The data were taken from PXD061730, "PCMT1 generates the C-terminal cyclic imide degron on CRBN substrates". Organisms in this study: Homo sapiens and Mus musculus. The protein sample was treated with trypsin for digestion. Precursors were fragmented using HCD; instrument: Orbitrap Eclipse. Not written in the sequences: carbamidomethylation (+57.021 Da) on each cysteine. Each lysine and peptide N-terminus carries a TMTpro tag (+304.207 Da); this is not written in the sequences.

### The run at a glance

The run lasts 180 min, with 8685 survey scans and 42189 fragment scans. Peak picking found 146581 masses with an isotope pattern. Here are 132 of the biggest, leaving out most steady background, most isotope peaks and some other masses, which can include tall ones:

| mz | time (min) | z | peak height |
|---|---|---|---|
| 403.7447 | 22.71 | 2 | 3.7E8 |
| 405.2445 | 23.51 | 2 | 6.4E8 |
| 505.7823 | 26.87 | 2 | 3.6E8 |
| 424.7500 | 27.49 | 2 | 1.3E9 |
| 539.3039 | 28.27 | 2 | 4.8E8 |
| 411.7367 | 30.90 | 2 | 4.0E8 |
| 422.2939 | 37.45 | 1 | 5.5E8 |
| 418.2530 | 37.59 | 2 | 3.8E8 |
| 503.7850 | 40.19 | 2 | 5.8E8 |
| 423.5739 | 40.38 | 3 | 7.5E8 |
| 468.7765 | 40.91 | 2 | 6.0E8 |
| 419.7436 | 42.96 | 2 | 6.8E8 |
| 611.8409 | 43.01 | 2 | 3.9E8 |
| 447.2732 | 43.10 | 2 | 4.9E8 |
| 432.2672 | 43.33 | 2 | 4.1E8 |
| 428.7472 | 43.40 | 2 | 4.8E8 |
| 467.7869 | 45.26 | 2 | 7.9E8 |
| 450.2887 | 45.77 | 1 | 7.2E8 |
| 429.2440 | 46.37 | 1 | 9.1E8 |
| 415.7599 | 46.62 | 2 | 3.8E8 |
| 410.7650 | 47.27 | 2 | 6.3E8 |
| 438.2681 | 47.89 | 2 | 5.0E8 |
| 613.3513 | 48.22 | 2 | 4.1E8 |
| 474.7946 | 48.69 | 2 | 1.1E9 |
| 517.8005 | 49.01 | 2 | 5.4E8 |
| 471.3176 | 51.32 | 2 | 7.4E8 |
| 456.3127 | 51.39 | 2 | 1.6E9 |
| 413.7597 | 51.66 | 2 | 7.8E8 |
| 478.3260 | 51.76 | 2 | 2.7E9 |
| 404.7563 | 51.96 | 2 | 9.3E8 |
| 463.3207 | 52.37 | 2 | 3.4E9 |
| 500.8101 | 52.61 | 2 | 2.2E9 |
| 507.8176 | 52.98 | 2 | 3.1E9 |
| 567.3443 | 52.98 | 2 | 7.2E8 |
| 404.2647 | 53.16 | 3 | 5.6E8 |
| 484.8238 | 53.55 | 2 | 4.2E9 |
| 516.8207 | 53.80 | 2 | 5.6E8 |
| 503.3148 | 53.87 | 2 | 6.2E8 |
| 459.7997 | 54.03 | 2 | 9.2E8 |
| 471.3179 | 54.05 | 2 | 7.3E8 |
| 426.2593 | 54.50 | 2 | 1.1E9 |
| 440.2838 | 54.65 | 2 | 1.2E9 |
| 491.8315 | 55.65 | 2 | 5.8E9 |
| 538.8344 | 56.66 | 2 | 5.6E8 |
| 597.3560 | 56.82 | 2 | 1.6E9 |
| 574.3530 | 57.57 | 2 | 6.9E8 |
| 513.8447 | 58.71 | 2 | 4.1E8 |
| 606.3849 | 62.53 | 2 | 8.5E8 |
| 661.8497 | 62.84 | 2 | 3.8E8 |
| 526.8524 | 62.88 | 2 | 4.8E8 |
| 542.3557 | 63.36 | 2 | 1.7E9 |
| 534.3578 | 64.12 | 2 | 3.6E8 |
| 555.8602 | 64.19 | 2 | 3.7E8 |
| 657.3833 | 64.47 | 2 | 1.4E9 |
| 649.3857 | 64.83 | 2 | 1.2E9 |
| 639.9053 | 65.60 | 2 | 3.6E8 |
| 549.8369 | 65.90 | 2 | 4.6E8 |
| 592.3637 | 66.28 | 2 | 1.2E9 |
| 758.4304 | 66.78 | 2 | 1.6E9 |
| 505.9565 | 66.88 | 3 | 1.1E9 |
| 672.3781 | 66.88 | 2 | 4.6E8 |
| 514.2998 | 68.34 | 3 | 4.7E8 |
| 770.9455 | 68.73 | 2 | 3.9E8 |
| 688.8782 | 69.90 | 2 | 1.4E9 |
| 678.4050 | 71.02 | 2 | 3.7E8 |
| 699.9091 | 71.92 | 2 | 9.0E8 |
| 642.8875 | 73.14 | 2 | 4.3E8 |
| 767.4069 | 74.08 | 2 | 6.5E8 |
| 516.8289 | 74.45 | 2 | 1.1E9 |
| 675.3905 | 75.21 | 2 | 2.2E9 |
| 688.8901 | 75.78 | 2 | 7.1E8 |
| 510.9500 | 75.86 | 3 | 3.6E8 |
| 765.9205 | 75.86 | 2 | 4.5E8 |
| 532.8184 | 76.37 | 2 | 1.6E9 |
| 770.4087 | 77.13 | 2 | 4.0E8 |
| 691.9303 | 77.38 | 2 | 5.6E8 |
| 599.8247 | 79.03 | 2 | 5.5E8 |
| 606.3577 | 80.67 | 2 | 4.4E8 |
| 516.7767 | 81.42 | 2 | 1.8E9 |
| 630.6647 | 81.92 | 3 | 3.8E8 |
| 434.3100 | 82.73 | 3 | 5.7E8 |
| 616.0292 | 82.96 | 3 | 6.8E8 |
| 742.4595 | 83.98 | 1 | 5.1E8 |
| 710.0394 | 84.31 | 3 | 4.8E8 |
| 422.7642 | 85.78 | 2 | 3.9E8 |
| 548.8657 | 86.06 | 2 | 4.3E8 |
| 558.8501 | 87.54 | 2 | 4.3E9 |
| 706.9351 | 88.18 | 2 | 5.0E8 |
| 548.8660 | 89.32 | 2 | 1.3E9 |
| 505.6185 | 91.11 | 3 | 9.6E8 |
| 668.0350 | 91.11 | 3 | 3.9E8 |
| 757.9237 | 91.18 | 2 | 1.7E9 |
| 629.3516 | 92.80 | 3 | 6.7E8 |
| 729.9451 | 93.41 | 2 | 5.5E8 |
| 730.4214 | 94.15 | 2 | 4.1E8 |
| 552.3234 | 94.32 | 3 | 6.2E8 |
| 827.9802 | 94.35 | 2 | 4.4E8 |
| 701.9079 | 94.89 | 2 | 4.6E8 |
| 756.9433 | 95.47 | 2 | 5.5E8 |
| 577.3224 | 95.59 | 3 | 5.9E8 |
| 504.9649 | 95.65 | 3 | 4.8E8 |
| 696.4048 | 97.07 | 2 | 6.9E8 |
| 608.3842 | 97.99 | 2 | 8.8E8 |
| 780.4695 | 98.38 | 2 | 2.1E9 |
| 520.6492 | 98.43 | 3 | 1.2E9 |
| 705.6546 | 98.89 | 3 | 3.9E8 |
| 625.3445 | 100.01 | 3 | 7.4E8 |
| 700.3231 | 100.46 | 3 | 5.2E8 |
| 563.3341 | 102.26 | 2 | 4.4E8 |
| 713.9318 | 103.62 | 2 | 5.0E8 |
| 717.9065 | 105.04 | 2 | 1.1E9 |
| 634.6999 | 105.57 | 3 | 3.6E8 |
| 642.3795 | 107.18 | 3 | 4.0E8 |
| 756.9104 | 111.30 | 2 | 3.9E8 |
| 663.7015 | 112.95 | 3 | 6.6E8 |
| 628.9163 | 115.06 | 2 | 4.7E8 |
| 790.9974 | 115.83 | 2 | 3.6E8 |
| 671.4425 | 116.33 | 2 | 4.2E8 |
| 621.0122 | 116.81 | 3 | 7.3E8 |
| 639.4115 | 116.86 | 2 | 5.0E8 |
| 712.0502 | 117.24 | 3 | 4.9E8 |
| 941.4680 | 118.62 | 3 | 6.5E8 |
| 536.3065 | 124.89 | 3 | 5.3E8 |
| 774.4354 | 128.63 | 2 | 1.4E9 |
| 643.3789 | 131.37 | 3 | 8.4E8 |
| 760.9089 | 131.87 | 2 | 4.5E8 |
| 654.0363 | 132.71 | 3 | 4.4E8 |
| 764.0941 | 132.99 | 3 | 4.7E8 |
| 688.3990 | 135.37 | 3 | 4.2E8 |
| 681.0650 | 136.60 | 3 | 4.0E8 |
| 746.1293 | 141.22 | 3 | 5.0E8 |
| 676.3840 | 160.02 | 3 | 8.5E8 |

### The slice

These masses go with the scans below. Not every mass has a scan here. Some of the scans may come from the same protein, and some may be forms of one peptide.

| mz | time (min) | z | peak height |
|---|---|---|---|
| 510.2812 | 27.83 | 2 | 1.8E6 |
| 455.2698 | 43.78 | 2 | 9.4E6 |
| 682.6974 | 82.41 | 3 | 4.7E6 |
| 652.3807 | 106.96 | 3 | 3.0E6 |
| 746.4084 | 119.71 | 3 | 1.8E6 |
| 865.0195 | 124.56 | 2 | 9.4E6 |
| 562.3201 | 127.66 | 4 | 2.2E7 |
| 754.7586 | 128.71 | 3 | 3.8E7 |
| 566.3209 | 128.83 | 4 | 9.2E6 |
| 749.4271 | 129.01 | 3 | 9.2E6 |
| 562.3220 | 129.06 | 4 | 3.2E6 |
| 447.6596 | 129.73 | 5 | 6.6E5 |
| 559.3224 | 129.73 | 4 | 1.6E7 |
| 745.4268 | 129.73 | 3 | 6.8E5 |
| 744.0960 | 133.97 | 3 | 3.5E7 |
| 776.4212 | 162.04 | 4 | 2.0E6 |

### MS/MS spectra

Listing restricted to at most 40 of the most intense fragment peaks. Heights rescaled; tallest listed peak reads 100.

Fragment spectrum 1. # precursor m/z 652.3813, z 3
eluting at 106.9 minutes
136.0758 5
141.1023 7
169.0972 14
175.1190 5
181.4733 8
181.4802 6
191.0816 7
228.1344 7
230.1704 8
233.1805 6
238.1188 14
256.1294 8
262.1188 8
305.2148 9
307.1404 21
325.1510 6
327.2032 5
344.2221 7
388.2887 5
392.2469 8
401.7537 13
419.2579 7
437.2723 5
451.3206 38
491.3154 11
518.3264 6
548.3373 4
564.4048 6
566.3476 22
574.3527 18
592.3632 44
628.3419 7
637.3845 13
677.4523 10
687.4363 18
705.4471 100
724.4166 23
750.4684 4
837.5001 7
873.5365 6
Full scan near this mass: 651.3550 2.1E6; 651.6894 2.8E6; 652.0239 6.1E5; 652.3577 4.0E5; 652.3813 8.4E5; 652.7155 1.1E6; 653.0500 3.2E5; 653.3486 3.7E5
Shortlist: {"SVTLPASSALSAN[+0.9840]K": "very strong"}
Protein: Metabotropic glycine receptor (Gpr158, Q8C419)
Explained peaks:
451.3206,y1
566.3476,y2
637.3845,y3
724.4166,y4
837.5001,y5
419.2579,y5²⁺
392.2469,b1
491.3154,b2
592.3632,b3
705.4471,b4
873.5365,b6
548.3373,y2-H2O
574.3527,b3-H2O
687.4363,b4-H2O
677.4523,a4
141.1023,internal-PA-CO
169.0972,internal-PA
238.1188,internal-PAS-H2O
256.1294,internal-PAS
305.2148,tag ion

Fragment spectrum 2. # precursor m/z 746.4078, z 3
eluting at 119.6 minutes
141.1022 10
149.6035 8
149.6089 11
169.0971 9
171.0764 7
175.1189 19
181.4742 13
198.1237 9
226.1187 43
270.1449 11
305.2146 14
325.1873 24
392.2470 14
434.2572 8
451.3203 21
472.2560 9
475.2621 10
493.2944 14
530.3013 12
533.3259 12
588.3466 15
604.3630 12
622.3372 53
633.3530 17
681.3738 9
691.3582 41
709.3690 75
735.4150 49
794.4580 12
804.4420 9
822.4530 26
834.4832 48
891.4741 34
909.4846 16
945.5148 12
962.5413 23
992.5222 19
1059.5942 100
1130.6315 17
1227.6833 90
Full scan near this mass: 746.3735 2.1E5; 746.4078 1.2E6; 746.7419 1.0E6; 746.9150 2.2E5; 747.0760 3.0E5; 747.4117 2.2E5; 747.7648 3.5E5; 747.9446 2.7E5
Shortlist: {"STESLSTPAPQVFLQATR": "very strong"}
Protein: Metabotropic glycine receptor (Gpr158, Q8C419)
Explained peaks:
175.1189,y1
475.2621,y4
588.3466,y5
735.4150,y6
834.4832,y7
962.5413,y8
1059.5942,y9
530.3013,y9²⁺
1130.6315,y10
1227.6833,y11
392.2470,b1
493.2944,b2
622.3372,b3
709.3690,b4
822.4530,b5
909.4846,b6
945.5148,y8-NH3
691.3582,b4-H2O
804.4420,b5-H2O
891.4741,b6-H2O
992.5222,b7-H2O
681.3738,a4
794.4580,a5
141.1022,internal-PA-CO
169.0971,internal-PA
198.1237,internal-PQ-CO
226.1187,internal-PQ
270.1449,internal-TPA
325.1873,internal-PQV
472.2560,internal-PQVF
305.2146,tag ion

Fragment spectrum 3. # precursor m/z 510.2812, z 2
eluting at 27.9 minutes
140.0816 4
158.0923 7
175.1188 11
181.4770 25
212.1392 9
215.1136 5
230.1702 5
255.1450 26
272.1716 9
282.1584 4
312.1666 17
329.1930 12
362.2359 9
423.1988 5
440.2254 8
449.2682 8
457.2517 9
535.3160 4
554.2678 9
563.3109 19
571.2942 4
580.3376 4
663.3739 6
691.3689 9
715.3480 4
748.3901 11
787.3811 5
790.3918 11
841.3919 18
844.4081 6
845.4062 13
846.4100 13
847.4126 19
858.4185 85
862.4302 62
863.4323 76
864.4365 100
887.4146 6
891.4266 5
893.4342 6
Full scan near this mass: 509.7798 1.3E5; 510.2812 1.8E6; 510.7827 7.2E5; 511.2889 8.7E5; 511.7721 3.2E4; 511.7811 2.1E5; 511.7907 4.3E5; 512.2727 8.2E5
Shortlist: {"GSNQGPR": "very strong"}
Protein: Metabotropic glycine receptor (Gpr158, Q8C419)
Explained peaks:
175.1188,y1
272.1716,y2
329.1930,y3
457.2517,y4
571.2942,y5
362.2359,b1
449.2682,b2
563.3109,b3
691.3689,b4
748.3901,b5
158.0923,y1-NH3
255.1450,y2-NH3
312.1666,y3-NH3
440.2254,y4-NH3
554.2678,y5-NH3
535.3160,a3
663.3739,a4

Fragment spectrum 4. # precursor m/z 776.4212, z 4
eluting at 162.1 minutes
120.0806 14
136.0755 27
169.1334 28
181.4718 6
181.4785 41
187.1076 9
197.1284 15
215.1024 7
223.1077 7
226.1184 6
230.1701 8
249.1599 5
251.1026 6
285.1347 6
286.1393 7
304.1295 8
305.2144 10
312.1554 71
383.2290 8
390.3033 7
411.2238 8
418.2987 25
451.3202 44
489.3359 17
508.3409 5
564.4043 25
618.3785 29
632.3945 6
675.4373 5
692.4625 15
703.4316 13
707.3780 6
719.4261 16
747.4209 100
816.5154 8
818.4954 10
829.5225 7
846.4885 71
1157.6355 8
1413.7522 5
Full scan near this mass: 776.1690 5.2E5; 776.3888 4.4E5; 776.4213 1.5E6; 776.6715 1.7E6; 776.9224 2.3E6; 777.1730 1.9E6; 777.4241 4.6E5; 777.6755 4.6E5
Shortlist: {"LAEEVPVDVASYLYTGDFHQLK": "strong"}
Protein: Metabotropic glycine receptor (Gpr158, Q8C419)
Explained peaks:
451.3202,y1
564.4043,y2
692.4625,y3
829.5225,y4
418.2987,b1
489.3359,b2
618.3785,b3
747.4209,b4
846.4885,b5
1157.6355,b8
675.4373,y3-NH3
390.3033,a1
719.4261,a4
818.4954,a5
169.1334,internal-VP-CO
187.1076,internal-VD-CO
197.1284,internal-VP
215.1024,internal-VD
223.1077,internal-SY-CO
251.1026,internal-SY
285.1347,internal-FH
286.1393,internal-DVA
312.1554,internal-PVD
411.2238,internal-VPVD
120.0806,Imm-F
136.0755,Imm-Y
305.2144,tag ion

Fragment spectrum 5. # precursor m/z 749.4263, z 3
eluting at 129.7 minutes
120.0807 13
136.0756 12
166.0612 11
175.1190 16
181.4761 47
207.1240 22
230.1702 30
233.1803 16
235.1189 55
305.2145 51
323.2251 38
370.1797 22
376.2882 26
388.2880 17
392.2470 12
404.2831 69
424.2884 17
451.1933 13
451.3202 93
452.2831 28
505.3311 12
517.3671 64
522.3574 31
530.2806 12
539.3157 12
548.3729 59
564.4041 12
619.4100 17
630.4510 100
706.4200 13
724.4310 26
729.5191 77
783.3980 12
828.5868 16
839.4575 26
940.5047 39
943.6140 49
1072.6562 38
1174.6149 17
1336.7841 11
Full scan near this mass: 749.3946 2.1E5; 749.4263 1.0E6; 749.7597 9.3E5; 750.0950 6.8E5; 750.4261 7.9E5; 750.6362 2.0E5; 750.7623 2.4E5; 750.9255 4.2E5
Shortlist: {"VLLVVDEPHTDW[+15.9949]AK": "strong"}
Protein: Synapsin-2 (Syn2, Q64332)
Explained peaks:
451.3202,y1
522.3574,y2
724.4310,y3
839.4575,y4
940.5047,y5
1174.6149,y7
404.2831,b1
517.3671,b2
630.4510,b3
729.5191,b4
828.5868,b5
943.6140,b6
1072.6562,b7
505.3311,y2-NH3
706.4200,y3-H2O
530.2806,y6-H2O²⁺
376.2882,a1
207.1240,internal-PH-CO
235.1189,internal-PH
451.1933,internal-PHTD
305.2145,tag ion

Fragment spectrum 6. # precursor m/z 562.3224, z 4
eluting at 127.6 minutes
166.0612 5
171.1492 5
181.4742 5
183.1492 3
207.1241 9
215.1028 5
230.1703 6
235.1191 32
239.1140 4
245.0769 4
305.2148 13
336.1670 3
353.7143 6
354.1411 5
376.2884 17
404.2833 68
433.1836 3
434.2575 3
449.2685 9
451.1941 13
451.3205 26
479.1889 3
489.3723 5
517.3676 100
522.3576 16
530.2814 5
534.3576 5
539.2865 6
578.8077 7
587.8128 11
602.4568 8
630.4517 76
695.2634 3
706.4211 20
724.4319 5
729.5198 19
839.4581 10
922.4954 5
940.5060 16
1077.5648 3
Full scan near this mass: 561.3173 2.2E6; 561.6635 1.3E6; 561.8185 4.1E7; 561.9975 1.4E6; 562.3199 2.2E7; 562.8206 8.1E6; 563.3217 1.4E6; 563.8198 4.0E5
The same neutral mass as scan 5, in a different charge state, but 2 min earlier. Recurring here: scan 5's b2, b3, b4, y1, y2, y3, y4 and y5.
Shortlist: {"VLLVVDEPHTDW[+15.9949]AK": "strong"}
Protein: Synapsin-2 (Syn2, Q64332)
Explained peaks:
451.3205,y1
522.3576,y2
724.4319,y3
839.4581,y4
940.5060,y5
1077.5648,y6
539.2865,y6²⁺
587.8128,y7²⁺
404.2833,b1
517.3676,b2
630.4517,b3
729.5198,b4
706.4211,y3-H2O
922.4954,y5-H2O
530.2814,y6-H2O²⁺
578.8077,y7-H2O²⁺
376.2884,a1
489.3723,a2
602.4568,a3
207.1241,internal-PH-CO
215.1028,internal-VD
235.1191,internal-PH
239.1140,internal-HT
245.0769,internal-DE
336.1670,internal-PHT
354.1411,internal-HTD
451.1941,internal-PHTD
479.1889,internal-DEPH
305.2148,tag ion

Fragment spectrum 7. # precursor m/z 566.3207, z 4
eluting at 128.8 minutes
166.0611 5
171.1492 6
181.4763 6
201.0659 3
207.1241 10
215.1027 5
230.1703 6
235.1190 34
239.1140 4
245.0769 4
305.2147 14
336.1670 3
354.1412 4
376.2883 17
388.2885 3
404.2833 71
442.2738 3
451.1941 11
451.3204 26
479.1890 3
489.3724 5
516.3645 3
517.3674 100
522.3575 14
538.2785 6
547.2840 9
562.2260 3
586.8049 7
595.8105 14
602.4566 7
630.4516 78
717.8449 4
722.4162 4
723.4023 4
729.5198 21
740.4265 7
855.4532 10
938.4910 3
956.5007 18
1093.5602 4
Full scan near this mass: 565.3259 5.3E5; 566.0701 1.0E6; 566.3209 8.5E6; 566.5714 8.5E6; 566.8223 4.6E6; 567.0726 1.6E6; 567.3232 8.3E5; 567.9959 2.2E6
Against scan 6, the neutral mass is about 15.99 Da heavier. The peaks in common include scan 6's b1, b2, b3, b4, y1 and y2. Moved by the same mass, divided by the ion's charge: scan 6's y3 to 740.4265, y4 to 855.4532, y5 to 956.5007, y6 to 1093.5602, y6²⁺ to 547.2840.
Shortlist: {"VLLVVDEPHTDW[+31.9898]AK": "strong"}
Protein: Synapsin-2 (Syn2, Q64332)
Explained peaks:
451.3204,y1
522.3575,y2
740.4265,y3
855.4532,y4
956.5007,y5
1093.5602,y6
547.2840,y6²⁺
595.8105,y7²⁺
717.8449,y9²⁺
404.2833,b1
517.3674,b2
630.4516,b3
729.5198,b4
722.4162,y3-H2O
723.4023,y3-NH3
938.4910,y5-H2O
538.2785,y6-H2O²⁺
586.8049,y7-H2O²⁺
376.2883,a1
489.3724,a2
602.4566,a3
207.1241,internal-PH-CO
215.1027,internal-VD
235.1190,internal-PH
239.1140,internal-HT
245.0769,internal-DE
336.1670,internal-PHT
354.1412,internal-HTD
451.1941,internal-PHTD
479.1890,internal-DEPH
305.2147,tag ion

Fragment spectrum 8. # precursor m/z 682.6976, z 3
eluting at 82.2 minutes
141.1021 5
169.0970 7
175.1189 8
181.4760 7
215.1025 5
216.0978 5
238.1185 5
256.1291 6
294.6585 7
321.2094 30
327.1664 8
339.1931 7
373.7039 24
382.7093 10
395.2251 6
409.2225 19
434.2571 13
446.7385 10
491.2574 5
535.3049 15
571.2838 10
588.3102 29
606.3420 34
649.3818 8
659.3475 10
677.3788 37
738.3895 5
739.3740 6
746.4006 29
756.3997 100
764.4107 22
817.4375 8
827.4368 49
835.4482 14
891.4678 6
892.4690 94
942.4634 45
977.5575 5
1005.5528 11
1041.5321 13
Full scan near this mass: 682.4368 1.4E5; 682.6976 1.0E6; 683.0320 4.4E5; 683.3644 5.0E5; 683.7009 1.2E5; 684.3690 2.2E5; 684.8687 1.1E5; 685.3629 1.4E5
Shortlist: {"Q[+0.9840]TAASAGLVDAPAPSAASR": "very strong"}
Protein: Synapsin-2 (Syn2, Q64332)
Explained peaks:
175.1189,y1
491.2574,y5
588.3102,y6
294.6585,y6²⁺
659.3475,y7
756.3997,y8
827.4368,y9
942.4634,y10
1041.5321,y11
434.2571,b1
535.3049,b2
606.3420,b3
677.3788,b4
764.4107,b5
835.4482,b6
892.4690,b7
1005.5528,b8
571.2838,y6-NH3
738.3895,y8-H2O
739.3740,y8-NH3
746.4006,b5-H2O
817.4375,b6-H2O
649.3818,a4
977.5575,a8
141.1021,internal-AP-CO
169.0970,internal-AP
215.1025,internal-VD
216.0978,internal-SAG
238.1185,internal-APS-H2O
256.1291,internal-APS
327.1664,internal-APSA

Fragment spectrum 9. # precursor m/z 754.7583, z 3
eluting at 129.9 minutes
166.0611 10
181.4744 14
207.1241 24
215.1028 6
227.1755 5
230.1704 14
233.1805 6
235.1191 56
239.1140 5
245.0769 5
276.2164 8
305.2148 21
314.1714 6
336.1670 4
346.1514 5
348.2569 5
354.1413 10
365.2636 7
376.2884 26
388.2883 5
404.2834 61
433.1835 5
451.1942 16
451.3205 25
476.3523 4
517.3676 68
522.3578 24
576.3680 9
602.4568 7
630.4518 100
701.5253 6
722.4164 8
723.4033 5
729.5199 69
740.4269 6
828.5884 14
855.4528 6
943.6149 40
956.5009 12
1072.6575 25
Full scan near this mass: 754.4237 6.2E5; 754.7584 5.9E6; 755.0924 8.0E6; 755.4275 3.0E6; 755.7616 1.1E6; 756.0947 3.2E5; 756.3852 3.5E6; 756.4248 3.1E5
The same neutral mass as scan 7, in a different charge state. The peaks in common include scan 7's b2, b3, b4, y1, y2, y3, y4 and y5.
Shortlist: {"VLLVVDEPHTDW[+31.9898]AK": "strong"}
Protein: Synapsin-2 (Syn2, Q64332)
Explained peaks:
451.3205,y1
522.3578,y2
740.4269,y3
855.4528,y4
956.5009,y5
404.2834,b1
517.3676,b2
630.4518,b3
729.5199,b4
828.5884,b5
943.6149,b6
1072.6575,b7
722.4164,y3-H2O
723.4033,y3-NH3
376.2884,a1
602.4568,a3
701.5253,a4
207.1241,internal-PH-CO
215.1028,internal-VD
227.1755,internal-LL
235.1191,internal-PH
239.1140,internal-HT
245.0769,internal-DE
314.1714,internal-VVD
336.1670,internal-PHT
354.1413,internal-HTD
451.1942,internal-PHTD
305.2148,tag ion

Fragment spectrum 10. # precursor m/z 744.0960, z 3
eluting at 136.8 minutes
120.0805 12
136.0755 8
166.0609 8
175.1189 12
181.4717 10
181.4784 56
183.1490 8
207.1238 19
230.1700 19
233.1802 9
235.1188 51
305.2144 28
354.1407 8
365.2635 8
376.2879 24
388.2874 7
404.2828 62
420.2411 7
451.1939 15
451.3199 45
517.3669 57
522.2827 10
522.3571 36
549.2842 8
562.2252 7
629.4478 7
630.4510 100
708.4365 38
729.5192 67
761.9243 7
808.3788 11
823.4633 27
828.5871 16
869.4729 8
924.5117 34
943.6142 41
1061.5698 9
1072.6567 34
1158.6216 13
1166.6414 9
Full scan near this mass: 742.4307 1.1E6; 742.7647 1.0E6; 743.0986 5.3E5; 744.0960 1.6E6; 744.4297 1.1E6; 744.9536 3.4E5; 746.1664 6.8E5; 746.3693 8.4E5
Relative to scan 5, the neutral mass is about 15.99 Da lighter. Shared peaks include that scan's b2, b3, b4, b5, b6, b7, y1 and y2. Shifted by that mass: that scan's y3 to 708.4365, y4 to 823.4633, y5 to 924.5117, y7 to 1158.6216.
Shortlist: {"VLLVVDEPHTDWAK": "very strong"}
Protein: Synapsin-2 (Syn2, Q64332)
Explained peaks:
451.3199,y1
522.3571,y2
708.4365,y3
823.4633,y4
924.5117,y5
1061.5698,y6
1158.6216,y7
404.2828,b1
517.3669,b2
630.4510,b3
729.5192,b4
828.5871,b5
943.6142,b6
1072.6567,b7
761.9243,b11²⁺
522.2827,y6-H2O²⁺
376.2879,a1
207.1238,internal-PH-CO
235.1188,internal-PH
354.1407,internal-HTD
451.1939,internal-PHTD
305.2144,tag ion

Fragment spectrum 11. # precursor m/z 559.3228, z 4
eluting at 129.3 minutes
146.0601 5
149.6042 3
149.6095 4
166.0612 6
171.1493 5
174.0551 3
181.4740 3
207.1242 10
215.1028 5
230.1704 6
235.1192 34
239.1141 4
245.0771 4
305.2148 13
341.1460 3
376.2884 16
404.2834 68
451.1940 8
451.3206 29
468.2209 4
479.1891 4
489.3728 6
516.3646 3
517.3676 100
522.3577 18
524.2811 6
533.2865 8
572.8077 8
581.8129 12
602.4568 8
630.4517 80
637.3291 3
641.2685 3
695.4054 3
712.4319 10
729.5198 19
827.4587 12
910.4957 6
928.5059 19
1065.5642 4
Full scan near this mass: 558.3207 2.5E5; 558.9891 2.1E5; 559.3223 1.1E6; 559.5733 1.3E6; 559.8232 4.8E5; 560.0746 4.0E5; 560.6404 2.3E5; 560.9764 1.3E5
Compared with scan 10, the neutral mass is about 4.00 Da heavier. Shared peaks include that scan's b1, b2, b3, b4, y1 and y2. Shifted by that mass: scan 10's y3 to 712.4319, y4 to 827.4587, y5 to 928.5059, y6 to 1065.5642.
Shortlist: {"VLLVVDEPHTDW[+3.9949]AK": "strong"}
Protein: Synapsin-2 (Syn2, Q64332)
Explained peaks:
451.3206,y1
522.3577,y2
712.4319,y3
827.4587,y4
928.5059,y5
1065.5642,y6
533.2865,y6²⁺
581.8129,y7²⁺
404.2834,b1
517.3676,b2
630.4517,b3
729.5198,b4
695.4054,y3-NH3
910.4957,y5-H2O
524.2811,y6-H2O²⁺
572.8077,y7-H2O²⁺
637.3291,y8-H2O²⁺
376.2884,a1
489.3728,a2
602.4568,a3
207.1242,internal-PH-CO
215.1028,internal-VD
235.1192,internal-PH
239.1141,internal-HT
245.0771,internal-DE
451.1940,internal-PHTD
479.1891,internal-DEPH
641.2685,internal-PHTDW[+3.9949]
305.2148,tag ion

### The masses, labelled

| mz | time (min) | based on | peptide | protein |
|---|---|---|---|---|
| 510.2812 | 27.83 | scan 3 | GSNQGPR | Gpr158 |
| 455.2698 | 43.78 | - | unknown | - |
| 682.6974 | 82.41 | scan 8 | Q[+0.9840]TAASAGLVDAPAPSAASR | Syn2 |
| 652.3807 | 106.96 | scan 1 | SVTLPASSALSAN[+0.9840]K | Gpr158 |
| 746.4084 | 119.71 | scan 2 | STESLSTPAPQVFLQATR | Gpr158 |
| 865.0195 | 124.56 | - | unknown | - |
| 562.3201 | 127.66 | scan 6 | VLLVVDEPHTDW[+15.9949]AK | Syn2 |
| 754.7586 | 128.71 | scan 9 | VLLVVDEPHTDW[+31.9898]AK | Syn2 |
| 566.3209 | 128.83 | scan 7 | VLLVVDEPHTDW[+31.9898]AK | Syn2 |
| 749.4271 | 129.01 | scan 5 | VLLVVDEPHTDW[+15.9949]AK | Syn2 |
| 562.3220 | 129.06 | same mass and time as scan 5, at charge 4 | VLLVVDEPHTDW[+15.9949]AK | Syn2 |
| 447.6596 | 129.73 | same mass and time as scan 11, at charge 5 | VLLVVDEPHTDW[+3.9949]AK | Syn2 |
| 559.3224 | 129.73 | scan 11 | VLLVVDEPHTDW[+3.9949]AK | Syn2 |
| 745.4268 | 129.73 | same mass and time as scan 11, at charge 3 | VLLVVDEPHTDW[+3.9949]AK | Syn2 |
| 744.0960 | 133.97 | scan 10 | VLLVVDEPHTDWAK | Syn2 |
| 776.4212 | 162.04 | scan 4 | LAEEVPVDVASYLYTGDFHQLK | Gpr158 |

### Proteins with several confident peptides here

- Scans 1, 2, 3 and 4: 4 peptides of Metabotropic glycine receptor (Gpr158, Q8C419). These scans cover residues 74-95, 179-196, 238-244 and 1181-1194 of its 1200 residues.
- Scans 5, 6, 7, 8, 9, 10 and 11: 2 peptides of Synapsin-2 (Syn2, Q64332). These scans cover residues 94-112 and 116-129 of its 586 residues.